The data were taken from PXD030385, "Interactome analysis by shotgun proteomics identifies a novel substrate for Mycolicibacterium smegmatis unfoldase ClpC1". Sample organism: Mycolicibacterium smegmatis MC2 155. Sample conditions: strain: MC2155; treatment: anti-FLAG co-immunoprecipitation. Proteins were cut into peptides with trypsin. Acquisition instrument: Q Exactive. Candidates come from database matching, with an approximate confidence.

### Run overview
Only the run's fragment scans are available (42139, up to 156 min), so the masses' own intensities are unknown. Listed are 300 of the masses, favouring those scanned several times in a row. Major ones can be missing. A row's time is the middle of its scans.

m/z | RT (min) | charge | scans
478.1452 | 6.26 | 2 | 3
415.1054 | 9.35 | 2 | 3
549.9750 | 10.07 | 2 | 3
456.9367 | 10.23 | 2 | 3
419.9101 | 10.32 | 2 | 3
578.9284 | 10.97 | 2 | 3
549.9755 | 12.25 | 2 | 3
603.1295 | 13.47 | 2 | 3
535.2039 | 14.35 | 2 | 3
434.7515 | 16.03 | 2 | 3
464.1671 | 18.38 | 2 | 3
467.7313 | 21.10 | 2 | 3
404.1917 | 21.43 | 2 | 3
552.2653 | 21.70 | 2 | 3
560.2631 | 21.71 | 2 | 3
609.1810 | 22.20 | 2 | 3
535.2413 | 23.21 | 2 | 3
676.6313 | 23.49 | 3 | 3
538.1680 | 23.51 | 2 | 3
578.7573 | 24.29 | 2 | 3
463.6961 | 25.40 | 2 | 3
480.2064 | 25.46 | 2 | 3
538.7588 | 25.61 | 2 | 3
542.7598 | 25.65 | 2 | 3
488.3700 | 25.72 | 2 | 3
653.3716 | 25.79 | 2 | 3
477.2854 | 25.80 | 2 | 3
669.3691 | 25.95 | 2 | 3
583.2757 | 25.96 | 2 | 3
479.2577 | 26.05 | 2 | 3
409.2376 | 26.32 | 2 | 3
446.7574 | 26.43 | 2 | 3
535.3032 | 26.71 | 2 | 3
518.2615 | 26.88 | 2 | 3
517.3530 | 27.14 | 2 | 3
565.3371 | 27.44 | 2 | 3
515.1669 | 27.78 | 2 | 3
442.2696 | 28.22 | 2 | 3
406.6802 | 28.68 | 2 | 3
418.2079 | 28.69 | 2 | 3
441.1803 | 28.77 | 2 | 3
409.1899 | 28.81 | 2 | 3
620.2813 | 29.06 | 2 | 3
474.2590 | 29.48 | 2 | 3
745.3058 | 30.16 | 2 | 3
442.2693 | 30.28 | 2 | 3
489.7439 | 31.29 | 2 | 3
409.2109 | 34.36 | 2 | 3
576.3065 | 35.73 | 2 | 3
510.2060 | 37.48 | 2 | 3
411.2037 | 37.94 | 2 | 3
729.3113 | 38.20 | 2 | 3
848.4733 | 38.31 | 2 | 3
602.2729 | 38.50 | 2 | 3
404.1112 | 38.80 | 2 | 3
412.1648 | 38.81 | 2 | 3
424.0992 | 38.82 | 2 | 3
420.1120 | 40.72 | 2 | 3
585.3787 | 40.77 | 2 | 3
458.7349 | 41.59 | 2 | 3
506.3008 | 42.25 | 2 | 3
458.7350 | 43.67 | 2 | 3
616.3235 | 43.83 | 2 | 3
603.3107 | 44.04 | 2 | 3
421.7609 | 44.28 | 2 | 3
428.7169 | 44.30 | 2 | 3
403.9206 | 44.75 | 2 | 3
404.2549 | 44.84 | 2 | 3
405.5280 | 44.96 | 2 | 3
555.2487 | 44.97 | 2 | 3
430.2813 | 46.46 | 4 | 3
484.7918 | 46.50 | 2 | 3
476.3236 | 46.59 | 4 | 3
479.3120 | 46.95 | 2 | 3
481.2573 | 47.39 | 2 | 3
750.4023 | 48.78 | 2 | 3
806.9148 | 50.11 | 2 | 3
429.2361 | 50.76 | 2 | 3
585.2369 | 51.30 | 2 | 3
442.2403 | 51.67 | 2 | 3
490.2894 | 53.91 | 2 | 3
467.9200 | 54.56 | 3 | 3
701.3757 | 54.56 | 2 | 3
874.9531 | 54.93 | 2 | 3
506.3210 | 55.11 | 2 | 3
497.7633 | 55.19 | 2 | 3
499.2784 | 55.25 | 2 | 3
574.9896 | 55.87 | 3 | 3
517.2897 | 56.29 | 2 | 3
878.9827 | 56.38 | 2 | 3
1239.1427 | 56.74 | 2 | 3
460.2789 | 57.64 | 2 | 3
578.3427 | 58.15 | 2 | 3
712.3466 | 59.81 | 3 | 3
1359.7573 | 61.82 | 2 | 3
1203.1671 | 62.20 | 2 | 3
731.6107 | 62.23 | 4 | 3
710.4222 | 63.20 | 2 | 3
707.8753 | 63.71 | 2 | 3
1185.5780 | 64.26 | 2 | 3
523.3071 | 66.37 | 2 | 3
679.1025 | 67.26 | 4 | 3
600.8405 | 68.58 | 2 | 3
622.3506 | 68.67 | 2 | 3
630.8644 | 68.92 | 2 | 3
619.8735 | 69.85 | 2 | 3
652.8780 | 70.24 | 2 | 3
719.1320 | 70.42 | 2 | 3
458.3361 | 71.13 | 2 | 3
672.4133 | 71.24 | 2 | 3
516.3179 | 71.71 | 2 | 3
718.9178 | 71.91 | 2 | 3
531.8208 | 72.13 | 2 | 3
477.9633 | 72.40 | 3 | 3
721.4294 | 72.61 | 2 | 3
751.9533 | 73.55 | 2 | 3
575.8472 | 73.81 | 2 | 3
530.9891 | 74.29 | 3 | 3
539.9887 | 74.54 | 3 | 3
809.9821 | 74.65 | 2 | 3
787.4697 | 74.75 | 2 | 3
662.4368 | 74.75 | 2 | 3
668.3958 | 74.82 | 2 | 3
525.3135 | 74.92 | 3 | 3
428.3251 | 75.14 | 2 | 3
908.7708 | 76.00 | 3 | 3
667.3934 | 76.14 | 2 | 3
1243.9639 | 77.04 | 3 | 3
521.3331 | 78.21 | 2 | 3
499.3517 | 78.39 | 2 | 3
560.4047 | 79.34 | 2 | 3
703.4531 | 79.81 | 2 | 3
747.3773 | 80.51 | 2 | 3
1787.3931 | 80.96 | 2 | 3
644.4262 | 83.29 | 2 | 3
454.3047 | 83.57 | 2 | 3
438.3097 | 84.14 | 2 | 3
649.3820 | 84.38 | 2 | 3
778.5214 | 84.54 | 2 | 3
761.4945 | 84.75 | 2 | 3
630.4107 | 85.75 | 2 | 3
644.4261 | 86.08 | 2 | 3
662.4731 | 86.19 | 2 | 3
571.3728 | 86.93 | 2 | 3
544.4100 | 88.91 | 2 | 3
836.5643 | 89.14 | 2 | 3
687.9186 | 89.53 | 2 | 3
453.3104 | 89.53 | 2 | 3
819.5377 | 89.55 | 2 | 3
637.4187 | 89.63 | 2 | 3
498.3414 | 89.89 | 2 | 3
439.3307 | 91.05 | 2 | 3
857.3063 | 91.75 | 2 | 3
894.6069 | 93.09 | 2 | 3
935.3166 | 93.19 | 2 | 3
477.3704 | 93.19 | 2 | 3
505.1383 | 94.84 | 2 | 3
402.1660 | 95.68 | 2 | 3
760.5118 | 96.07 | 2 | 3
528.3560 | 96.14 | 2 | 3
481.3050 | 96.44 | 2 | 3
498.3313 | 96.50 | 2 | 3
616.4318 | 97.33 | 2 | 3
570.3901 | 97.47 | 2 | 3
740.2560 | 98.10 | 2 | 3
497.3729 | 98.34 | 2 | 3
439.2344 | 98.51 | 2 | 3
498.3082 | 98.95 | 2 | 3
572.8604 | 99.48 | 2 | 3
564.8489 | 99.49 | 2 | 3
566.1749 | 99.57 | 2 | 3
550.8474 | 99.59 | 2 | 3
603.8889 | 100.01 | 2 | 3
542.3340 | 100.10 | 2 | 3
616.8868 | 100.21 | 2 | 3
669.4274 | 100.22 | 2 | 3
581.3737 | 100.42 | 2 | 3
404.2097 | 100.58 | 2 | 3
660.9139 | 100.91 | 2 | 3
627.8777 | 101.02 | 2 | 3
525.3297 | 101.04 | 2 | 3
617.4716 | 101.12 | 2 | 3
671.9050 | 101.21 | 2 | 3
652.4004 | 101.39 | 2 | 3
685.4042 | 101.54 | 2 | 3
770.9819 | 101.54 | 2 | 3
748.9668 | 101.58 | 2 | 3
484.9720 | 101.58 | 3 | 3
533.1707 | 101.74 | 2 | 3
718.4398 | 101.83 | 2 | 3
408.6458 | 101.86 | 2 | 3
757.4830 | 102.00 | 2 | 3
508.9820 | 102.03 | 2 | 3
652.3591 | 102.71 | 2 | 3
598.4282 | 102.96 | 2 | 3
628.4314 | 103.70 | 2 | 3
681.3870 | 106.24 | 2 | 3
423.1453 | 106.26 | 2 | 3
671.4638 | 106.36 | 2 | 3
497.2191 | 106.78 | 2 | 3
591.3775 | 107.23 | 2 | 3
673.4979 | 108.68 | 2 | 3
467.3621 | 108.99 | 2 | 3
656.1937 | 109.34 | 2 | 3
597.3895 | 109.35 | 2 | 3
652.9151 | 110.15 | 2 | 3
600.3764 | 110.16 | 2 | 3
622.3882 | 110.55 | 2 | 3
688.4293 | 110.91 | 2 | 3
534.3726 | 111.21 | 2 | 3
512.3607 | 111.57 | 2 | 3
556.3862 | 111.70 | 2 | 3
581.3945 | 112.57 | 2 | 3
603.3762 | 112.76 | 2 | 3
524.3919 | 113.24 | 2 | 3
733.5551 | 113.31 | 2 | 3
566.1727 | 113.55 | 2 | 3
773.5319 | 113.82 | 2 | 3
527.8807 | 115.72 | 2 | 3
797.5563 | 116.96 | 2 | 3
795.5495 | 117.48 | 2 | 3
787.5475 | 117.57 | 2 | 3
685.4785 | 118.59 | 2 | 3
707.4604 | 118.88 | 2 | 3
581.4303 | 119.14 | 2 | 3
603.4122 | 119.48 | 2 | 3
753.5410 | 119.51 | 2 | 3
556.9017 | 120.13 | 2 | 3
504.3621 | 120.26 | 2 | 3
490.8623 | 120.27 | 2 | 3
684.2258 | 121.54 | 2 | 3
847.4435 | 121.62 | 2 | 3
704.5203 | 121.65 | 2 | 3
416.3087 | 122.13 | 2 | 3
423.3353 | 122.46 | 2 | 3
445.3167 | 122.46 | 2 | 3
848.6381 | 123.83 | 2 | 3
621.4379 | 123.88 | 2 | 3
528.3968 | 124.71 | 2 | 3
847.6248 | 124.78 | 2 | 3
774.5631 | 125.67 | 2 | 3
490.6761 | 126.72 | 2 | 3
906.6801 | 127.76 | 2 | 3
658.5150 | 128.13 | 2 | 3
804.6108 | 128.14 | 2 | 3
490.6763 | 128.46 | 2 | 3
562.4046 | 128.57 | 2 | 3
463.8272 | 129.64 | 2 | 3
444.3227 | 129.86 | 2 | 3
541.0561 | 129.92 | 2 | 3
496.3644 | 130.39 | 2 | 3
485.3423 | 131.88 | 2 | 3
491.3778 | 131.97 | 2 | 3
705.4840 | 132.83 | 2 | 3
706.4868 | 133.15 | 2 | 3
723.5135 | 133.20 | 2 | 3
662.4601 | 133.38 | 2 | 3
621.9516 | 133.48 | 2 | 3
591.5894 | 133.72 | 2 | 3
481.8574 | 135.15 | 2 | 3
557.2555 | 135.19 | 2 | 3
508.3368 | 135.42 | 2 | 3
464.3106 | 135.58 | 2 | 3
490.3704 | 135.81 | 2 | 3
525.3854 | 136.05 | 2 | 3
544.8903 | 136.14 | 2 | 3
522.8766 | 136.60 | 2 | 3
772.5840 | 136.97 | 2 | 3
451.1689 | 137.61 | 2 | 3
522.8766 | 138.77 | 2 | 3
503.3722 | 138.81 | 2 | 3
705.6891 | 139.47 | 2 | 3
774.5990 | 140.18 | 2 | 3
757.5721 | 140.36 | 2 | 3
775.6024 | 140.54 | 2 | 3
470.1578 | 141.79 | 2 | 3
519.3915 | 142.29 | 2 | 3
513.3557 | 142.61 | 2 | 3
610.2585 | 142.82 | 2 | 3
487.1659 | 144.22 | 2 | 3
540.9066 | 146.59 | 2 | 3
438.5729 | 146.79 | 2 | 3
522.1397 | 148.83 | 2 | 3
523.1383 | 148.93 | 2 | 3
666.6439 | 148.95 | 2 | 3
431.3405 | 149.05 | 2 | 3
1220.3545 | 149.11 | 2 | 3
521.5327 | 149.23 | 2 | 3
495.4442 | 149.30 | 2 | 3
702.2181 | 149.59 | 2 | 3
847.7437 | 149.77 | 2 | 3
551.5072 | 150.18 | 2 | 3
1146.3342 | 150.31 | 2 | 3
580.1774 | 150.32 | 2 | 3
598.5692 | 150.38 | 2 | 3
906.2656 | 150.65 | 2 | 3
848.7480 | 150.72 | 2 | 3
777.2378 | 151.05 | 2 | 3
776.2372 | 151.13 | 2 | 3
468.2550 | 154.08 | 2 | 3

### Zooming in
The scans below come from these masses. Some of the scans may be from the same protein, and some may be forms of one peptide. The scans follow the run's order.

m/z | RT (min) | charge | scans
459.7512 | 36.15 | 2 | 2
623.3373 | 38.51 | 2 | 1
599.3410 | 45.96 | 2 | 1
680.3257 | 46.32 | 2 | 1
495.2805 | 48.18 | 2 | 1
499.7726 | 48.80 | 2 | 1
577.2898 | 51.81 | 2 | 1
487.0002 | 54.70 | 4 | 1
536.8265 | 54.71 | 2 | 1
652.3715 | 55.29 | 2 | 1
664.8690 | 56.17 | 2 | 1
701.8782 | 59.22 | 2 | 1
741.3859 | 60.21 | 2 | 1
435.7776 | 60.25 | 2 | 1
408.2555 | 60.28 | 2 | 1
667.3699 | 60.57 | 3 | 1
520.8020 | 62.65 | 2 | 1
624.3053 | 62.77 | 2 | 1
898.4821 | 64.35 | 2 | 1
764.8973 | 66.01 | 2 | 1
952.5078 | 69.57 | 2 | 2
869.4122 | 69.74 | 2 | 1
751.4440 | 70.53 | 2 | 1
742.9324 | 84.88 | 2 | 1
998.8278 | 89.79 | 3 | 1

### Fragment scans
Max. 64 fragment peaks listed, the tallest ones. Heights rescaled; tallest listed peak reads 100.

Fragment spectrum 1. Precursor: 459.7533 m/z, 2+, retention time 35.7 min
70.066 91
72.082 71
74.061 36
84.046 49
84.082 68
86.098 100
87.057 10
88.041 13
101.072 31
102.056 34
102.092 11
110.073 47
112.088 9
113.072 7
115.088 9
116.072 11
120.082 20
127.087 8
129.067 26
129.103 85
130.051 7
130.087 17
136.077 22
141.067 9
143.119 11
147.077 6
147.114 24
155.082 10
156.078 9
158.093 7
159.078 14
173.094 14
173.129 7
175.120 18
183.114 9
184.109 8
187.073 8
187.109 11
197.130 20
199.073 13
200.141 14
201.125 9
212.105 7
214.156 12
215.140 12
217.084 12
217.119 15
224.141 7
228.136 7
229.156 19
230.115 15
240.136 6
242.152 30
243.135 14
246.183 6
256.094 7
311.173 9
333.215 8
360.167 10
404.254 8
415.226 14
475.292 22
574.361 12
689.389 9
Possible peptides:
- AGTDVAASVK (very strong, 99%)
From: D-3-phosphoglycerate dehydrogenase (serA, I7FJ29)
Peak identities:
mz,ion
72.082,imm V
74.061,imm T
84.082,imm K-NH3
88.041,imm D
101.072,a2
129.067,b2
129.103,y1-H2O
130.087,y1-NH3
147.114,y1
212.105,b3-H2O
229.156,y2-NH3
230.115,b3
242.152,int(VAA)
246.183,y2
333.215,y3
404.254,y4
415.226,y9-H2O 2+
475.292,y5
574.361,y6
689.389,y7

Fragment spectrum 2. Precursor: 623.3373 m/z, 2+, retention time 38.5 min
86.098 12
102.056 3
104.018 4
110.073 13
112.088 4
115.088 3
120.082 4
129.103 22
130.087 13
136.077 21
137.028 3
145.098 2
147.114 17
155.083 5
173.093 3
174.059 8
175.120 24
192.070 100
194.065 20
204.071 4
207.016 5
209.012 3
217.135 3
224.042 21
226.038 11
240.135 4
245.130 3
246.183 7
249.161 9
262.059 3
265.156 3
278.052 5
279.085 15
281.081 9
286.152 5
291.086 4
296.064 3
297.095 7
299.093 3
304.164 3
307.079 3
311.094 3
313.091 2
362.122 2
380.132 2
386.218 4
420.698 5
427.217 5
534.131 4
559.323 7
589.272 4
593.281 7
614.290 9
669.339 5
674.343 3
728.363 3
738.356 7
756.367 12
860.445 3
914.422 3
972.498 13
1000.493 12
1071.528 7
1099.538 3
Possible peptides:
- ATGRPGESPFVK (very strong, 99%)
From: Cytochrome bc1 complex Rieske iron-sulfur subunit (qcrA, I7GD61)
Peak identities:
mz,ion
102.056,imm E
112.088,imm R-NH3
120.082,imm F
129.103,y1-H2O
130.087,y1-NH3
145.098,a2
147.114,y1
155.083,b2-H2O
173.093,b2
246.183,y2
386.218,b4
427.217,b9 2+
559.323,y5-H2O
669.339,b7
738.356,b8-H2O
756.367,b8
860.445,y8
972.498,a10
1000.493,b10

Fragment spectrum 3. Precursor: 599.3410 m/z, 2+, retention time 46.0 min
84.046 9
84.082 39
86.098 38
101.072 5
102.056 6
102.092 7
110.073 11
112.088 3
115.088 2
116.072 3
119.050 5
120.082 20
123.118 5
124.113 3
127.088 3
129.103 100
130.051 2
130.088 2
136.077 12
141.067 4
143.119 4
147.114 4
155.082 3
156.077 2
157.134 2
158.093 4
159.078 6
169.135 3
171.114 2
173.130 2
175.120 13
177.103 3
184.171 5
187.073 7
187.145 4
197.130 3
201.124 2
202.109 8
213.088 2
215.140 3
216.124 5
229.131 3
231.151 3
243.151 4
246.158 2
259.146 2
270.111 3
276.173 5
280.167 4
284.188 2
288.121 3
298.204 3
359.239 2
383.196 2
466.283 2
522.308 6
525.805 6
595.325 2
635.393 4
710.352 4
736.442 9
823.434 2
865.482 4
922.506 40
Possible peptides:
- FKGETIYLAR (very strong, 99%)
From: Cytochrome bc1 complex Rieske iron-sulfur subunit (qcrA, I7GD61)
Peak identities:
mz,ion
84.046,imm E-H2O
84.082,imm K-NH3
86.098,imm L/I
102.056,imm E
112.088,imm R-NH3
120.082,imm F
136.077,imm Y
158.093,y1-NH3
175.120,y1
229.131,y2-NH3
246.158,y2
259.146,b2-NH3
270.111,int(GET-H2O)
276.173,b2
288.121,int(GET)
359.239,y3
522.308,y4
525.805,y9 2+
635.393,y5
736.442,y6
865.482,y7
922.506,y8

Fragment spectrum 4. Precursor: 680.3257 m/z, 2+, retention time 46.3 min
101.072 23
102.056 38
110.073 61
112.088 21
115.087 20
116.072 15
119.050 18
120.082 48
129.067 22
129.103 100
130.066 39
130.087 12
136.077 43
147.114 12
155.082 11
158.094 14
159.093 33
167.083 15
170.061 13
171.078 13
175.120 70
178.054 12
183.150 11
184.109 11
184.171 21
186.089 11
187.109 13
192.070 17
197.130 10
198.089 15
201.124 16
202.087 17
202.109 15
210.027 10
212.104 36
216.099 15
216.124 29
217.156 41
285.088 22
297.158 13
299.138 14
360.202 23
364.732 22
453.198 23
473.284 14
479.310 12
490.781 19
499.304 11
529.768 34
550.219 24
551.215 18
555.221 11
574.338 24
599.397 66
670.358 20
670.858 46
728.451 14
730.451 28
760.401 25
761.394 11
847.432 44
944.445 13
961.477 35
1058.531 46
Possible peptides:
- WDPNSGETIGQR (very strong, 99%)
From: Polyketide synthase PKS13 (pks13, I7FMV0)
Peak identities:
mz,ion
101.072,imm Q
102.056,imm E
112.088,imm R-NH3
158.094,y1-NH3
159.093,imm W
175.120,y1
299.138,int(PNS)
360.202,y3
473.284,y4
529.768,y10 2+
574.338,y5
760.401,y7
847.432,y8
944.445,y9-NH3
961.477,y9
1058.531,y10

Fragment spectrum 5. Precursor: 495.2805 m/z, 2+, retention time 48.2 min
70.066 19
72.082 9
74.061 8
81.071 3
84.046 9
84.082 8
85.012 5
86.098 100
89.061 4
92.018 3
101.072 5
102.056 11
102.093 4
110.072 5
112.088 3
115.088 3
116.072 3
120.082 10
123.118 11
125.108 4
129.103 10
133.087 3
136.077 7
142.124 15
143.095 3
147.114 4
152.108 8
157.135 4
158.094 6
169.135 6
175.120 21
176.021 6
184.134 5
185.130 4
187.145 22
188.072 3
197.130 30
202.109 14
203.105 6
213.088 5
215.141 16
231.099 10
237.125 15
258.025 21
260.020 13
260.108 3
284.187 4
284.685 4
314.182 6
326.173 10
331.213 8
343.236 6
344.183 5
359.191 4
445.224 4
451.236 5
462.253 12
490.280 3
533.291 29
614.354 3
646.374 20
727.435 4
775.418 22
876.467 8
Possible peptides:
- LTEIAMGVR (very strong, 99%)
From: Cytochrome bc1 complex Rieske iron-sulfur subunit (qcrA, I7GD61)
Peak identities:
mz,ion
72.082,imm V
74.061,imm T
84.046,imm E-H2O
86.098,imm L/I
102.056,imm E
112.088,imm R-NH3
157.135,int(IA-CO)
158.094,y1-NH3
175.120,y1
185.130,int(IA)
187.145,a2
197.130,b2-H2O
203.105,int(TE-CO)
213.088,int(TE-H2O)
215.141,b2
231.099,int(TE)
260.108,int(AMG)
314.182,y3-NH3
326.173,b3-H2O
331.213,y3
344.183,b3
445.224,y4-NH3
462.253,y4
533.291,y5
646.374,y6
775.418,y7
876.467,y8

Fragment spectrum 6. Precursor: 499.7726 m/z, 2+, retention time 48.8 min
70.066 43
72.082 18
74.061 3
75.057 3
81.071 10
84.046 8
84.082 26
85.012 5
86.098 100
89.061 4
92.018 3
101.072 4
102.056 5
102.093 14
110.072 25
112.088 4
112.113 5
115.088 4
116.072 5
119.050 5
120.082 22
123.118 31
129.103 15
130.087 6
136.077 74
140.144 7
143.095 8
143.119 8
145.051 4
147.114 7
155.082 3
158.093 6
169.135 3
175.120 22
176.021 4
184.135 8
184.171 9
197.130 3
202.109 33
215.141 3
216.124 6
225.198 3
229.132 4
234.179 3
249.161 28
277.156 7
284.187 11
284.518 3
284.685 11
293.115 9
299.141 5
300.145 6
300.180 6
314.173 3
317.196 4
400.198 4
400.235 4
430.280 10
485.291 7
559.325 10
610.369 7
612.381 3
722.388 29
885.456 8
Possible peptides:
- IYYELAAR (very strong, 99%)
From: Multifunctional 2-oxoglutarate metabolism enzyme (kgd, A0R2B1)
Peak identities:
mz,ion
84.046,imm E-H2O
86.098,imm L/I
102.056,imm E
112.088,imm R-NH3
136.077,imm Y
158.093,y1-NH3
175.120,y1
229.132,y2-NH3
249.161,a2
277.156,b2
314.173,int(ELA)
317.196,y3
430.280,y4
559.325,y5
722.388,y6
885.456,y7

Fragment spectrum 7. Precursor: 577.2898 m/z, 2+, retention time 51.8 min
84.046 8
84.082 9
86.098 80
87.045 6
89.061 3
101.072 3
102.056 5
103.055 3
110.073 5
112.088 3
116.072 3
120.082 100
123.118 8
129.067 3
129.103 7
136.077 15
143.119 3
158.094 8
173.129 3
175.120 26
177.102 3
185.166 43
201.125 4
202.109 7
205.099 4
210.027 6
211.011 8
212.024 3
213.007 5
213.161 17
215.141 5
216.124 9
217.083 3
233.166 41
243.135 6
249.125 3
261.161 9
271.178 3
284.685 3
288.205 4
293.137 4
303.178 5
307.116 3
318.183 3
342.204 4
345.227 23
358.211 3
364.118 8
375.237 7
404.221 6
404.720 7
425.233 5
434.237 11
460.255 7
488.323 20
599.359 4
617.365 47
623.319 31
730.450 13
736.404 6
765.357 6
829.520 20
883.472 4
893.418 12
Possible peptides:
- LFGAGFEEQR (strong, 95%)
From: RecBCD enzyme subunit RecD (recD, A0QS28)
Peak identities:
mz,ion
84.046,imm E-H2O
86.098,imm L/I
101.072,imm Q
102.056,imm E
112.088,imm R-NH3
120.082,imm F
158.094,y1-NH3
175.120,y1
233.166,a2
261.161,b2
303.178,y2
318.183,b3
765.357,y6
893.418,y8

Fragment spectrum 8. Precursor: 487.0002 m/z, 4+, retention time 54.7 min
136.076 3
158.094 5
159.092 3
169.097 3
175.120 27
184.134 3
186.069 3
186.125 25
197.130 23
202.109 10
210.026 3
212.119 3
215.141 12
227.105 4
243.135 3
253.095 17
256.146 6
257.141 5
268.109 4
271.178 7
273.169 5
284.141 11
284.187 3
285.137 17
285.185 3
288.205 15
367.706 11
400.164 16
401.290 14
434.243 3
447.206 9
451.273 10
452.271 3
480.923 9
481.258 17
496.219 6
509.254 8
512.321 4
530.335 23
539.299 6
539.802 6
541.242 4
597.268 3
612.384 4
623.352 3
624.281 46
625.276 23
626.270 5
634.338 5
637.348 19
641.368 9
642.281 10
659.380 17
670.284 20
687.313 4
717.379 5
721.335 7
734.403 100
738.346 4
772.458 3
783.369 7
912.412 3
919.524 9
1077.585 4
Possible peptides:
- EIFHDPESAGKPWYLR (very strong, 99%)
From: Sodium:solute symporter (MSMEG_3689, A0QYK4)
Peak identities:
mz,ion
136.076,imm Y
158.094,y1-NH3
159.092,imm W
175.120,y1
186.125,int(GK)
215.141,a2
227.105,int(PE)
243.135,b2
253.095,int(HD)
256.146,int(PW-CO)
257.141,int(FH-CO)
271.178,y2-NH3
284.141,int(PW)
285.137,int(FH)
288.205,y2
367.706,y5 2+
400.164,int(FHD)
434.243,y3-NH3
447.206,int(PWY)
451.273,y3
509.254,b4-H2O
539.299,y9 2+
539.802,y9 2+ 13C
624.281,b5-H2O
637.348,y4
717.379,y5-NH3
721.335,b6-H2O
734.403,y5
919.524,y7
1077.585,y9

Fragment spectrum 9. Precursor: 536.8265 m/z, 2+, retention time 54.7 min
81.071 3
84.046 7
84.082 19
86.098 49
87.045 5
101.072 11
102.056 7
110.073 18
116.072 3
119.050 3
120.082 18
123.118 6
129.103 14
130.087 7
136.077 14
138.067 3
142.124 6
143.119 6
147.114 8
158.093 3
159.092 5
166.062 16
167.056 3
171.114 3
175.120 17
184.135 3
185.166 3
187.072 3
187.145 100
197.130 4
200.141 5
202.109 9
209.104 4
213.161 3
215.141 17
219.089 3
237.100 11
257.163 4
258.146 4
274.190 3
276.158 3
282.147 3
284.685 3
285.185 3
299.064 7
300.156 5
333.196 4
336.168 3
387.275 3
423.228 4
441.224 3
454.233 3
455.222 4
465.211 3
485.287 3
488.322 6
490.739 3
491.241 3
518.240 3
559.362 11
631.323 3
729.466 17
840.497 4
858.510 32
Possible peptides:
- TIEGLATIVR (very strong, 99%)
From: Polyketide synthase PKS13 (pks13, I7FMV0)
Peak identities:
mz,ion
84.046,imm E-H2O
86.098,imm L/I
102.056,imm E
143.119,int(GL-CO)
158.093,y1-NH3
171.114,int(GL)
175.120,y1
185.166,int(IV-CO)
187.072,int(EG)
187.145,a2
197.130,b2-H2O
213.161,int(IV)
215.141,b2
257.163,y2-NH3
274.190,y2
282.147,int(IEG-H2O)
300.156,int(IEG)
387.275,y3
488.322,y4
559.362,y5
729.466,y7
840.497,y8-H2O
858.510,y8

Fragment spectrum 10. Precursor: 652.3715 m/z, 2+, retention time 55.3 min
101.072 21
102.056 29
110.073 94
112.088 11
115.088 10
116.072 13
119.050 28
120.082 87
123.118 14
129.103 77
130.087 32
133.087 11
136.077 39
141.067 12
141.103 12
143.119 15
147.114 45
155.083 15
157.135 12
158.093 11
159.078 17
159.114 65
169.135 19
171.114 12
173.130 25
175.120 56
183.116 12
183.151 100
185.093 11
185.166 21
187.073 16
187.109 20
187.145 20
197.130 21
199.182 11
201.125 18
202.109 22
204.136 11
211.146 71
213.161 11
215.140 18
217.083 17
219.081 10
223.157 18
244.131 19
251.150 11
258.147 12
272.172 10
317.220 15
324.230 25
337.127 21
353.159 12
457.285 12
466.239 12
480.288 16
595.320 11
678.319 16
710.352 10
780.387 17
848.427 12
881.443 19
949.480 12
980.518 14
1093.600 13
Possible peptides:
- PILVTANDYGLK (very strong, 99%)
From: RecBCD enzyme subunit RecD (recD, A0QS28)
Peak identities:
mz,ion
129.103,y1-H2O
130.087,y1-NH3
136.077,imm Y
147.114,y1
183.151,a2
211.146,b2
317.220,y3
324.230,b3
480.288,y4
595.320,y5
780.387,y7
881.443,y8
980.518,y9
1093.600,y10

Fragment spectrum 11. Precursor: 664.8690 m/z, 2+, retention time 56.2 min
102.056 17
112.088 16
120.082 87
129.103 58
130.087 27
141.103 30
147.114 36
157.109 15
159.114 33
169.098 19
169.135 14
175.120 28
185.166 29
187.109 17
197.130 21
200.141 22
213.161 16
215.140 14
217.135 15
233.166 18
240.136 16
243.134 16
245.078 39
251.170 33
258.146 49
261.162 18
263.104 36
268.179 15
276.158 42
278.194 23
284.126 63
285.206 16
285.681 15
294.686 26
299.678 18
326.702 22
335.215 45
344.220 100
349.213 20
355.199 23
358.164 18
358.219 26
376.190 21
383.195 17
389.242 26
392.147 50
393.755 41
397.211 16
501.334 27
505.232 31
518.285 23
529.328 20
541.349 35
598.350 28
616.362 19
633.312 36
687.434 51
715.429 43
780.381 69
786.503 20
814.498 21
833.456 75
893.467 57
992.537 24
Possible peptides:
- LPADVPVYGLER (moderate, 70%)
- none of these (very weak, 30%)
From: Polyketide synthase PKS13 (pks13, I7FMV0), if the peptide is right
Peak identities:
mz,ion
102.056,imm E
112.088,imm R-NH3
157.109,y1-H2O
175.120,y1
397.211,b4
833.456,y7

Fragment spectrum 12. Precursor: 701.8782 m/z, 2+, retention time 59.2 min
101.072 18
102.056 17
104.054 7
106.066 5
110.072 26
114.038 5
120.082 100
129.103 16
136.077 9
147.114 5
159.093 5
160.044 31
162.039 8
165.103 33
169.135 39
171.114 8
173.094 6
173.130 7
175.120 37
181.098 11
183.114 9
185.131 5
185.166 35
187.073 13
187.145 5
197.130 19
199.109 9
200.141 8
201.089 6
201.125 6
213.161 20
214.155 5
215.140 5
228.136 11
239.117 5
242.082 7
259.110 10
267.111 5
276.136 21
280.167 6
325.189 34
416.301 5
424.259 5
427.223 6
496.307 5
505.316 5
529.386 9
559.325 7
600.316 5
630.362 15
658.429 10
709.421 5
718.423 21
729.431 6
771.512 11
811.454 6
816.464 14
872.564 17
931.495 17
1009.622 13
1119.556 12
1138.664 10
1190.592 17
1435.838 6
Possible peptides:
- VLAGMDSVAALAER (very strong, 99%)
From: Glutamine--fructose-6-phosphate aminotransferase [isomerizing] (glmS, O68956)
Peak identities:
mz,ion
102.056,imm E
104.054,imm M
175.120,y1
185.166,a2
213.161,b2
559.325,y5
630.362,y6
729.431,y7
816.464,y8
931.495,y9
1119.556,y11
1190.592,y12

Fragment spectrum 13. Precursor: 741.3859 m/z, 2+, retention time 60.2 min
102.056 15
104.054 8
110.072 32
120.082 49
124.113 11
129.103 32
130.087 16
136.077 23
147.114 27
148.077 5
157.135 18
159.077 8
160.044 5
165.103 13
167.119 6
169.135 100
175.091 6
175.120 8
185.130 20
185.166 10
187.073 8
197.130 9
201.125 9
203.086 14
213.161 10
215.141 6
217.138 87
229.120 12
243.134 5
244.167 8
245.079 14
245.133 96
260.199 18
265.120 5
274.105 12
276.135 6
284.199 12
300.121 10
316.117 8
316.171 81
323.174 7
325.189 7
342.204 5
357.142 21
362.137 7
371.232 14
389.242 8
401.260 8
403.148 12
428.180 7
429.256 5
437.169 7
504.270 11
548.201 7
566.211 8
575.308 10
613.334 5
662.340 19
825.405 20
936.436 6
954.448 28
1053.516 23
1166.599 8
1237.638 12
Possible peptides:
- LMALVEYSADEIK (very strong, 99%)
From: Polyketide synthase PKS13 (pks13, I7FMV0)
Peak identities:
mz,ion
102.056,imm E
104.054,imm M
129.103,y1-H2O
130.087,y1-NH3
136.077,imm Y
147.114,y1
157.135,int(AL-CO)
159.077,int(SA)
175.091,int(MA-CO)
185.130,int(AL)
185.166,int(LV-CO)
187.073,int(AD)
201.125,int(VE-CO)
203.086,int(MA)
213.161,int(LV)
215.141,int(EI-CO)
217.138,a2
229.120,int(VE)
243.134,int(EI)
245.079,int(DE)
245.133,b2
260.199,y2
274.105,int(SAD)
284.199,int(ALV)
316.117,int(ADE)
316.171,b3
342.204,int(LVE)
371.232,y3-H2O
389.242,y3
401.260,a4
403.148,int(SADE)
429.256,b4
437.169,int(YSAD)
504.270,y4
575.308,y5
662.340,y6
825.405,y7
936.436,y8-H2O
954.448,y8
1053.516,y9
1166.599,y10
1237.638,y11

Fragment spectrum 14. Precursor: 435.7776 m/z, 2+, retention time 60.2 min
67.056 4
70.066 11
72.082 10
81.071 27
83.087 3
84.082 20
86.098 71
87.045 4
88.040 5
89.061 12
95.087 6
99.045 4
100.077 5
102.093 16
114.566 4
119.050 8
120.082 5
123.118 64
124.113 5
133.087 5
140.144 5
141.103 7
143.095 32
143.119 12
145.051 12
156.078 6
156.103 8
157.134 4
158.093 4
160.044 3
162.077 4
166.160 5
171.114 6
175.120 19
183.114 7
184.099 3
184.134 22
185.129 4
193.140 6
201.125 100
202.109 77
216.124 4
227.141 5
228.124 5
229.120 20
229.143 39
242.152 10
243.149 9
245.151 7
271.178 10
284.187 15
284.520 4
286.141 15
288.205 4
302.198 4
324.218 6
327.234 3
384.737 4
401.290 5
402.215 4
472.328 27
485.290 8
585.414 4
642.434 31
Possible peptides:
- DLGIAILR (very strong, 99%)
From: Carbamoyl phosphate synthase large chain (carB, A0QWS5)
Peak identities:
mz,ion
86.098,imm L/I
88.040,a1
158.093,y1-NH3
175.120,y1
201.125,a2
229.120,b2
242.152,int(GIA)
271.178,y2-NH3
286.141,b3
288.205,y2
401.290,y3
472.328,y4
585.414,y5
642.434,y6

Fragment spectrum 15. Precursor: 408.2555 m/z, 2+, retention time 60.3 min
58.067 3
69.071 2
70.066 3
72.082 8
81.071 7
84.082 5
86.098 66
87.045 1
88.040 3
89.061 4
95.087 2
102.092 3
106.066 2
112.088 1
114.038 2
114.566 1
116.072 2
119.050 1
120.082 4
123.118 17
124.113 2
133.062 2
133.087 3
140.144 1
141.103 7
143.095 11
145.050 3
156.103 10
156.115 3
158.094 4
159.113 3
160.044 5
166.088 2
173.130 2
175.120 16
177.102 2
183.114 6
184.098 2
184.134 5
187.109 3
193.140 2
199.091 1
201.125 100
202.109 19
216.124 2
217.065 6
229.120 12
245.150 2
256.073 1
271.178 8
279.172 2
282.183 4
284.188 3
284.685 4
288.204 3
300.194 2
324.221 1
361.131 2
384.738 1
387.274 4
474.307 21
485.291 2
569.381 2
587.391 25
Possible peptides:
- DILSVLR (strong, 85%)
- none of these (very weak, 15%)
From: Multifunctional 2-oxoglutarate metabolism enzyme (kgd, A0R2B1)
Peak identities:
mz,ion
72.082,imm V
86.098,imm L/I
88.040,a1
112.088,imm R-NH3
158.094,y1-NH3
159.113,int(SV-CO)
175.120,y1
187.109,int(SV)
201.125,a2
229.120,b2
271.178,y2-NH3
282.183,int(LSV-H2O)
288.204,y2
300.194,int(LSV)
387.274,y3
474.307,y4
569.381,y5-H2O
587.391,y5

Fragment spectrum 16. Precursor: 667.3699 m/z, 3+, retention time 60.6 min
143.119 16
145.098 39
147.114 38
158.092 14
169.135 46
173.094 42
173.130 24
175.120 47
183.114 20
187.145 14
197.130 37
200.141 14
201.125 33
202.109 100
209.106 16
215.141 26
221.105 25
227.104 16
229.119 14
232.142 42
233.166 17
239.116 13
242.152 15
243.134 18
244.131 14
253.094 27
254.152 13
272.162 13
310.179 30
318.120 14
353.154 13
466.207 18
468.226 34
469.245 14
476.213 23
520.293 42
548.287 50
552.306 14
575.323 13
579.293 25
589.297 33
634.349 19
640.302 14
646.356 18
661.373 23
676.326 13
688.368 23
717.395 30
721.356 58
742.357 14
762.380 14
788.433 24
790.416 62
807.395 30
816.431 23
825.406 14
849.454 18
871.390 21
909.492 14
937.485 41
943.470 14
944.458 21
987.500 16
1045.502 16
Possible peptides:
- VPPVTSVEDLLKPEYQGK with an M+1 precursor (weak, 45%)
- none of these (weak, 55%)
From: ABC Polyamine/Opine/Phosphonate transporter, periplasmic ligand binding protein (MSMEG_6524, A0R6E9), if the peptide is right
Peak identities:
mz,ion
147.114,y1
169.135,a2
197.130,b2
721.356,y6
849.454,y7

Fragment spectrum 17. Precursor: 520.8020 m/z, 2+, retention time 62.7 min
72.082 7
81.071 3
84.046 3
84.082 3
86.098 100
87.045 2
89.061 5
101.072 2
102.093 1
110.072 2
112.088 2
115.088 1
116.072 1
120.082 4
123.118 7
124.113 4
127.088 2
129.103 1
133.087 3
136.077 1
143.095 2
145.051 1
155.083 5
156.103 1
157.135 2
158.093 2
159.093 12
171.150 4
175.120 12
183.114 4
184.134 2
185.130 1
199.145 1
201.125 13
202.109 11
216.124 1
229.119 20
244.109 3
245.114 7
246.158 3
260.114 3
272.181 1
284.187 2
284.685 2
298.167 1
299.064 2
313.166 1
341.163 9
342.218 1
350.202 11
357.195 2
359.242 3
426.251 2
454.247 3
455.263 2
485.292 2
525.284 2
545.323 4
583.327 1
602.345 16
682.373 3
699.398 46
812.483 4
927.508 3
Possible peptides:
- IDIPGWLAR (very strong, 99%)
From: Long-chain acyl-CoA synthase (MSMEI_3678, I7G3K0)
Peak identities:
mz,ion
86.098,imm L/I
112.088,imm R-NH3
127.088,int(PG-CO)
155.083,int(PG)
157.135,int(LA-CO)
158.093,y1-NH3
159.093,imm W
175.120,y1
185.130,int(LA)
201.125,a2
229.119,b2
244.109,int(GW)
246.158,y2
341.163,int(PGW)
342.218,y3-NH3
350.202,y6 2+
357.195,int(GWL)
359.242,y3
454.247,int(IPGW)
525.284,int(PGWLA)
545.323,y4
602.345,y5
682.373,y6-NH3
699.398,y6
812.483,y7
927.508,y8

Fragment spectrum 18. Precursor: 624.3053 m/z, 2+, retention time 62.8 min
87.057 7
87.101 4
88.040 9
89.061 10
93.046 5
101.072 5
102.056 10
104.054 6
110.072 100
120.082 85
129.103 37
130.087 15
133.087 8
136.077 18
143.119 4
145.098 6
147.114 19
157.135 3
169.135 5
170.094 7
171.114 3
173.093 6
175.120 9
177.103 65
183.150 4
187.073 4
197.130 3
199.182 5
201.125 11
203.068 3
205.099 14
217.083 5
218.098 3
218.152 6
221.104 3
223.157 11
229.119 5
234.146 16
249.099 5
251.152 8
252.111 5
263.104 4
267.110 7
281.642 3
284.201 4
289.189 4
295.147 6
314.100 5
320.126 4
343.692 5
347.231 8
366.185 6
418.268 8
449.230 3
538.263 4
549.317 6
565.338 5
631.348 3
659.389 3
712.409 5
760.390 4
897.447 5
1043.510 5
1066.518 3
Possible peptides:
- GFDSEFFALSK (very strong, 99%)
From: Polyketide synthase PKS13 (pks13, I7FMV0)
Peak identities:
mz,ion
88.040,imm D
102.056,imm E
120.082,imm F
129.103,y1-H2O
130.087,y1-NH3
147.114,y1
177.103,a2
205.099,b2
234.146,y2
320.126,b3
347.231,y3
366.185,int(FFA)
418.268,y4
565.338,y5
712.409,y6
1043.510,y9

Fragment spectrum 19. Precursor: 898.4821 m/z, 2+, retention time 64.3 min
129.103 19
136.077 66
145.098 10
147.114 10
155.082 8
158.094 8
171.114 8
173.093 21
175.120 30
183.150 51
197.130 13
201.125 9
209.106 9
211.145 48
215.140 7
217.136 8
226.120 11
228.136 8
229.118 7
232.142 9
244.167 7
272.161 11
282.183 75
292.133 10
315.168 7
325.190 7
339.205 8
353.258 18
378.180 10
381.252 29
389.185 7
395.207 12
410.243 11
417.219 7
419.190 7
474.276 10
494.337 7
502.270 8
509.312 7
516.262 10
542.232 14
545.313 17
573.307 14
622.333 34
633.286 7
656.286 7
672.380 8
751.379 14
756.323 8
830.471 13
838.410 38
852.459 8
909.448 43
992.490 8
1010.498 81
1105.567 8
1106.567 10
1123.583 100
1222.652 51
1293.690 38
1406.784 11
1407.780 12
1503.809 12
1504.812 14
Possible peptides:
- AGYPLAVLTASEGGIYGR with an M+1 precursor (very strong, 99%)
From: Enhanced intracellular survival protein (MSMEG_3513, A0QY29)
Peak identities:
mz,ion
136.077,imm Y
145.098,int(TA-CO)
155.082,int(TA-H2O)
158.094,y1-NH3
171.114,int(AV)
173.093,int(TA)
175.120,y1
183.150,int(PL-CO)
197.130,int(LT-H2O)
211.145,int(PL)
215.140,int(LT)
228.136,int(GGI)
232.142,y2
282.183,int(PLA)
292.133,b3
378.180,y3-NH3
381.252,int(PLAV)
389.185,b4
395.207,y3
474.276,a5
494.337,int(PLAVL)
502.270,b5
545.313,a6
573.307,b6
622.333,y6
672.380,b7
751.379,y7
838.410,y8
909.448,y9
992.490,y10-H2O
1010.498,y10
1105.567,y11-H2O
1106.567,y11-H2O 13C
1123.583,y11
1222.652,y12
1293.690,y13
1406.784,y14
1407.780,y14 13C

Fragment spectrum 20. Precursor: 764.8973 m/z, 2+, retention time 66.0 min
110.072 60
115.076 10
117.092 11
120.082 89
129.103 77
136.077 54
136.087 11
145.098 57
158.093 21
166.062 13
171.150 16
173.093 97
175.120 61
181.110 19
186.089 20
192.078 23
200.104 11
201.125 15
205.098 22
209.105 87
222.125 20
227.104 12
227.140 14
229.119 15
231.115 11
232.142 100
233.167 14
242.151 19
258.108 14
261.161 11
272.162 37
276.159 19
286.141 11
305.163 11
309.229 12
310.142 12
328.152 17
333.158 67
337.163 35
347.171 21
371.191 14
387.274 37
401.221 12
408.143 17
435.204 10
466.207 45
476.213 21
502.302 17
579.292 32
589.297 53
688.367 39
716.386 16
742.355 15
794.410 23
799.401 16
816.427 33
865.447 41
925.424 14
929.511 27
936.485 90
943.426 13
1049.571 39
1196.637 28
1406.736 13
Possible peptides:
- FGQFIAAYEDIVR (very strong, 99%)
From: Multifunctional 2-oxoglutarate metabolism enzyme (kgd, A0R2B1)
Peak identities:
mz,ion
120.082,imm F
136.077,imm Y
158.093,y1-NH3
175.120,y1
205.098,b2
305.163,a3
333.158,b3
387.274,y3
408.143,int(YED)
502.302,y4
794.410,y6
865.447,y7
936.485,y8
1049.571,y9
1196.637,y10

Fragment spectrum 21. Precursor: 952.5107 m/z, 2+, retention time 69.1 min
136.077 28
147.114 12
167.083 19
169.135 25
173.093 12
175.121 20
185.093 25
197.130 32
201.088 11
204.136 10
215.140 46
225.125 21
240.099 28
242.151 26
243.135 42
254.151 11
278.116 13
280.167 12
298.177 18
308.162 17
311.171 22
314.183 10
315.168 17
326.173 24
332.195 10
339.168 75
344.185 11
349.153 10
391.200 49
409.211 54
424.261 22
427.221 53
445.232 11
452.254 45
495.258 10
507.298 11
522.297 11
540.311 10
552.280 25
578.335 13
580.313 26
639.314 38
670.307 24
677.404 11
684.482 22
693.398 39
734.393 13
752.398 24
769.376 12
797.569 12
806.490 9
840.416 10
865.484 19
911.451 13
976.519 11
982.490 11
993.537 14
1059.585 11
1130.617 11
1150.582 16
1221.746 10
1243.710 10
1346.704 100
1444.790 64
Possible peptides:
- ELTTIPVGTAEDVAAAFAK (very strong, 99%)
From: Putative succinate-semialdehyde dehydrogenase [NADP(+)] (gabD2, A0R4Q0)
Peak identities:
mz,ion
147.114,y1
215.140,a2
225.125,b2-H2O
242.151,int(VAA)
243.135,b2
254.151,int(PVG)
326.173,b3-H2O
344.185,b3
427.221,b4-H2O
445.232,b4
507.298,y5
540.311,b5-H2O
578.335,y6
677.404,y7
1150.582,y12
1346.704,y14

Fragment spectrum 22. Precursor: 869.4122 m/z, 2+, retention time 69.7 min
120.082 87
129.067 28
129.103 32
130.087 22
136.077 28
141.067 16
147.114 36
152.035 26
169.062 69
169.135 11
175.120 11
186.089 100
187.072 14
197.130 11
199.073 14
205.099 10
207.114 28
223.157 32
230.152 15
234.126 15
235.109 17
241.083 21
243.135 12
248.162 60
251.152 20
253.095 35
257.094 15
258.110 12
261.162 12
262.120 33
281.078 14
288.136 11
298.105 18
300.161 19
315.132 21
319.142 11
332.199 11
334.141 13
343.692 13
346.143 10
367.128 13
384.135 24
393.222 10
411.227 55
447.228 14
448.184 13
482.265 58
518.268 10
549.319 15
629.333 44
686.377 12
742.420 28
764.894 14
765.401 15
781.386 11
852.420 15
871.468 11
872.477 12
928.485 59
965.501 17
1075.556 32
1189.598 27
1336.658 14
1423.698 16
Possible peptides:
- GQESFNFGELFAYTK (very strong, 99%)
From: Cytochrome bc1 complex Rieske iron-sulfur subunit (qcrA, I7GD61)
Peak identities:
mz,ion
120.082,imm F
129.103,y1-H2O
130.087,y1-NH3
136.077,imm Y
147.114,y1
169.062,b2-NH3
186.089,b2
187.072,int(GE)
205.099,int(FG)
207.114,int(SF-CO)
230.152,y2-H2O
234.126,int(FN-CO)
235.109,int(SF)
243.135,int(EL)
248.162,y2
258.110,int(QE)
261.162,int(LF)
262.120,int(FN)
298.105,b3-NH3
315.132,b3
319.142,int(NFG)
332.199,int(LFA)
334.141,int(FGE)
411.227,y3
447.228,int(FGEL)
448.184,int(NFGE)
482.265,y4
629.333,y5
742.420,y6
871.468,y7
872.477,y7 13C
928.485,y8
1075.556,y9
1189.598,y10
1336.658,y11
1423.698,y12

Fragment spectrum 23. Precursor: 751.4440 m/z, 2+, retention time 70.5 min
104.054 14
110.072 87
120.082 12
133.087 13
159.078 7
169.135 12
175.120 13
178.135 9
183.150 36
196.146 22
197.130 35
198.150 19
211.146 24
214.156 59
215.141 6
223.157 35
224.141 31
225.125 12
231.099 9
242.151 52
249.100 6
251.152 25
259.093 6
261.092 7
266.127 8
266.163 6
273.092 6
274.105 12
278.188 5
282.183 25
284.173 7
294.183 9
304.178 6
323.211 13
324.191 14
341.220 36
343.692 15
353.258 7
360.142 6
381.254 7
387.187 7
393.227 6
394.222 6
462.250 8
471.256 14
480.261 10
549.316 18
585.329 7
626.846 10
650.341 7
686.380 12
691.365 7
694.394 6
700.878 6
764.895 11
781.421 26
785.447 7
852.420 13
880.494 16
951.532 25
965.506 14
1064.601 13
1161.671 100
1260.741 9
Possible peptides:
- QLVPLAVSAFLTSR (very strong, 99%)
From: Polyketide synthase PKS13 (pks13, I7FMV0)
Peak identities:
mz,ion
120.082,imm F
159.078,int(SA)
169.135,int(VP-CO)
175.120,y1
183.150,int(PL-CO)
197.130,int(VP)
211.146,int(PL)
214.156,a2
215.141,int(LT)
224.141,b2-H2O
225.125,b2-NH3
242.151,b2
282.183,int(PLA)
323.211,b3-H2O
324.191,b3-NH3
341.220,b3
381.254,int(VPLA)
694.394,y6
781.421,y7
880.494,y8
951.532,y9
1161.671,y11
1260.741,y12

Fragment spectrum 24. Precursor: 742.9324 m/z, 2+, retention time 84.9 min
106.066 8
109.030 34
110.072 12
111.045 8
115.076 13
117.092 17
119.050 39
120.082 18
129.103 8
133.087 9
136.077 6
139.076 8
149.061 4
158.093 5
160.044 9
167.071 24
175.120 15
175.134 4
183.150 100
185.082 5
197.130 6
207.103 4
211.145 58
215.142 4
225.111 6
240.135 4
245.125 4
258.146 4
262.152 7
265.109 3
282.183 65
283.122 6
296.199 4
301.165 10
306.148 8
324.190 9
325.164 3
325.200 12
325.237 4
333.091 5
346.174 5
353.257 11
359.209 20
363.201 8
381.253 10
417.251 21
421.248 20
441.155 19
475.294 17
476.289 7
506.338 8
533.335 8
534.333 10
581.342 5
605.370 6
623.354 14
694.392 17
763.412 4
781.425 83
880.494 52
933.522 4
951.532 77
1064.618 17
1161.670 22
Compared with scan 23, the neutral mass is about 17.02 Da lighter. Recurring here: that scan's y1, y6, y7, y8, y9 and y11. Moved by the same mass: scan 23's b3 to 324.190.
Possible peptides:
- (pyro)-QLVPLAVSAFLTSR (very strong, 99%)
From: Polyketide synthase PKS13 (pks13, I7FMV0)
Peak identities:
mz,ion
120.082,imm F
158.093,y1-NH3
175.120,y1
183.150,int(PL-CO)
197.130,a2
211.145,int(PL)
215.142,int(LT)
240.135,int(AVS-H2O)
245.125,y2-NH3
258.146,int(AVS)
262.152,y2
282.183,int(PLA)
296.199,a3
306.148,int(SAF)
324.190,b3
346.174,y3-NH3
363.201,y3
381.253,int(VPLA)
421.248,b4
476.289,y4
506.338,a5
534.333,b5
581.342,y11 2+
605.370,b6
623.354,y5
694.392,y6
763.412,y7-H2O
781.425,y7
880.494,y8
933.522,y9-H2O
951.532,y9
1064.618,y10
1161.670,y11

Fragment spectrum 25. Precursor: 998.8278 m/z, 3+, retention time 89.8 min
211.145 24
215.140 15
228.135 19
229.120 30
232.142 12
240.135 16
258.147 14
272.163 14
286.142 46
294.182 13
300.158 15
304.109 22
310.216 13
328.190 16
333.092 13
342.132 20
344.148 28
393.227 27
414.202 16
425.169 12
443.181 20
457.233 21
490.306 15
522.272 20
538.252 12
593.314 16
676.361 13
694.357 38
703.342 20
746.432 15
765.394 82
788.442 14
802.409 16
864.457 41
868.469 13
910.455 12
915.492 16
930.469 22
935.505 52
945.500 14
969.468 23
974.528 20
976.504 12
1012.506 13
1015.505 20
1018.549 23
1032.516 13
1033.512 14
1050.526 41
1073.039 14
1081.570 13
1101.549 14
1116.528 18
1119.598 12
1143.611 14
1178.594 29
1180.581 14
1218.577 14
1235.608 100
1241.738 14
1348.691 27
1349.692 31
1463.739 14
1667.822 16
Possible peptides:
- DAVQPDETLFVLDAMIGQDAVATAEAFR with an M+1 precursor (very strong, 99%)
From: Signal recognition particle protein (ffh, A0QV32)
Peak identities:
mz,ion
215.140,int(TL)
228.135,int(VQ)
229.120,int(LD)
258.147,a3
272.163,int(VAT)
286.142,b3
300.158,int(LDA)
328.190,int(VLD)
342.132,int(PDE)
393.227,y3
414.202,b4
443.181,int(PDET)
522.272,y4
593.314,y5
694.357,y6
765.394,y7
864.457,y8
930.469,y18-H2O 2+
935.505,y9
969.468,b9
1032.516,y10-H2O
1033.512,y10-NH3
1050.526,y10
1116.528,b10
1178.594,y11
1218.577,y12-NH3
1235.608,y12
1348.691,y13
1349.692,y13 13C

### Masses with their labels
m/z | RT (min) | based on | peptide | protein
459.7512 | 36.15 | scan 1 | AGTDVAASVK | serA
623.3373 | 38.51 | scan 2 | ATGRPGESPFVK | qcrA
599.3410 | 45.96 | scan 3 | FKGETIYLAR | qcrA
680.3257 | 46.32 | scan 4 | WDPNSGETIGQR | pks13
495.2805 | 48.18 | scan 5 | LTEIAMGVR | qcrA
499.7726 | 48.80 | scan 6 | IYYELAAR | kgd
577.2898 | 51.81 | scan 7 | LFGAGFEEQR | recD
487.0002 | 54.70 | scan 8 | EIFHDPESAGKPWYLR | Sodium:solute symporter (A0QYK4)
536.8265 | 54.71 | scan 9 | TIEGLATIVR | pks13
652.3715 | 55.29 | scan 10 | PILVTANDYGLK | recD
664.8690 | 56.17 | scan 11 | LPADVPVYGLER (uncertain) | pks13, if the peptide is right
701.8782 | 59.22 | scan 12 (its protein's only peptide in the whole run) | VLAGMDSVAALAER | glmS (rests on one peptide)
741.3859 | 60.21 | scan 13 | LMALVEYSADEIK | pks13
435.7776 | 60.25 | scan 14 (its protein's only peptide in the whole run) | DLGIAILR | carB (rests on one peptide)
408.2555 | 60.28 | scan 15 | DILSVLR | kgd
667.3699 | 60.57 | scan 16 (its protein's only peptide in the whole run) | VPPVTSVEDLLKPEYQGK with an M+1 precursor (only a guess) | ABC Polyamine/Opine/Phosphonate transporter, periplasmic ligand binding protein (A0R6E9), if the peptide is right (rests on one peptide)
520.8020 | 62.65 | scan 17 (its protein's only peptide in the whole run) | IDIPGWLAR | Long-chain acyl-CoA synthase (I7G3K0) (rests on one peptide)
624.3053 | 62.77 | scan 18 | GFDSEFFALSK | pks13
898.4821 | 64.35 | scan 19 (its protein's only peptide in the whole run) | AGYPLAVLTASEGGIYGR with an M+1 precursor | Enhanced intracellular survival protein (A0QY29) (rests on one peptide)
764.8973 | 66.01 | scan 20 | FGQFIAAYEDIVR | kgd
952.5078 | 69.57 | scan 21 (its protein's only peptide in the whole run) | ELTTIPVGTAEDVAAAFAK | gabD2 (rests on one peptide)
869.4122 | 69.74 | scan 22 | GQESFNFGELFAYTK | qcrA
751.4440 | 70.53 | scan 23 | QLVPLAVSAFLTSR | pks13
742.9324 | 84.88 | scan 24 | (pyro)-QLVPLAVSAFLTSR | pks13
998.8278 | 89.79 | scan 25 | DAVQPDETLFVLDAMIGQDAVATAEAFR with an M+1 precursor | ffh

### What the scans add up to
- Scans 2, 3, 5 and 22: 4 peptides of Cytochrome bc1 complex Rieske iron-sulfur subunit (qcrA, I7GD61). These scans cover residues 247-268, 301-309 and 330-344 of its 421 residues.
- Scans 4, 9, 13, 18, 23 and 24: 5 peptides of Polyketide synthase PKS13 (pks13, I7FMV0). These scans cover residues 190-200, 638-651, 866-878, 1256-1267 and 1544-1553 of its 1841 residues. Scan 11 may belong here too.
- Scans 6, 15 and 20: 3 peptides of Multifunctional 2-oxoglutarate metabolism enzyme (kgd, A0R2B1). These scans cover residues 224-236, 434-440 and 1119-1126 of its 1227 residues.
- Scans 7 and 10: 2 peptides of RecBCD enzyme subunit RecD (recD, A0QS28). These scans cover residues 130-139 and 430-441 of its 554 residues.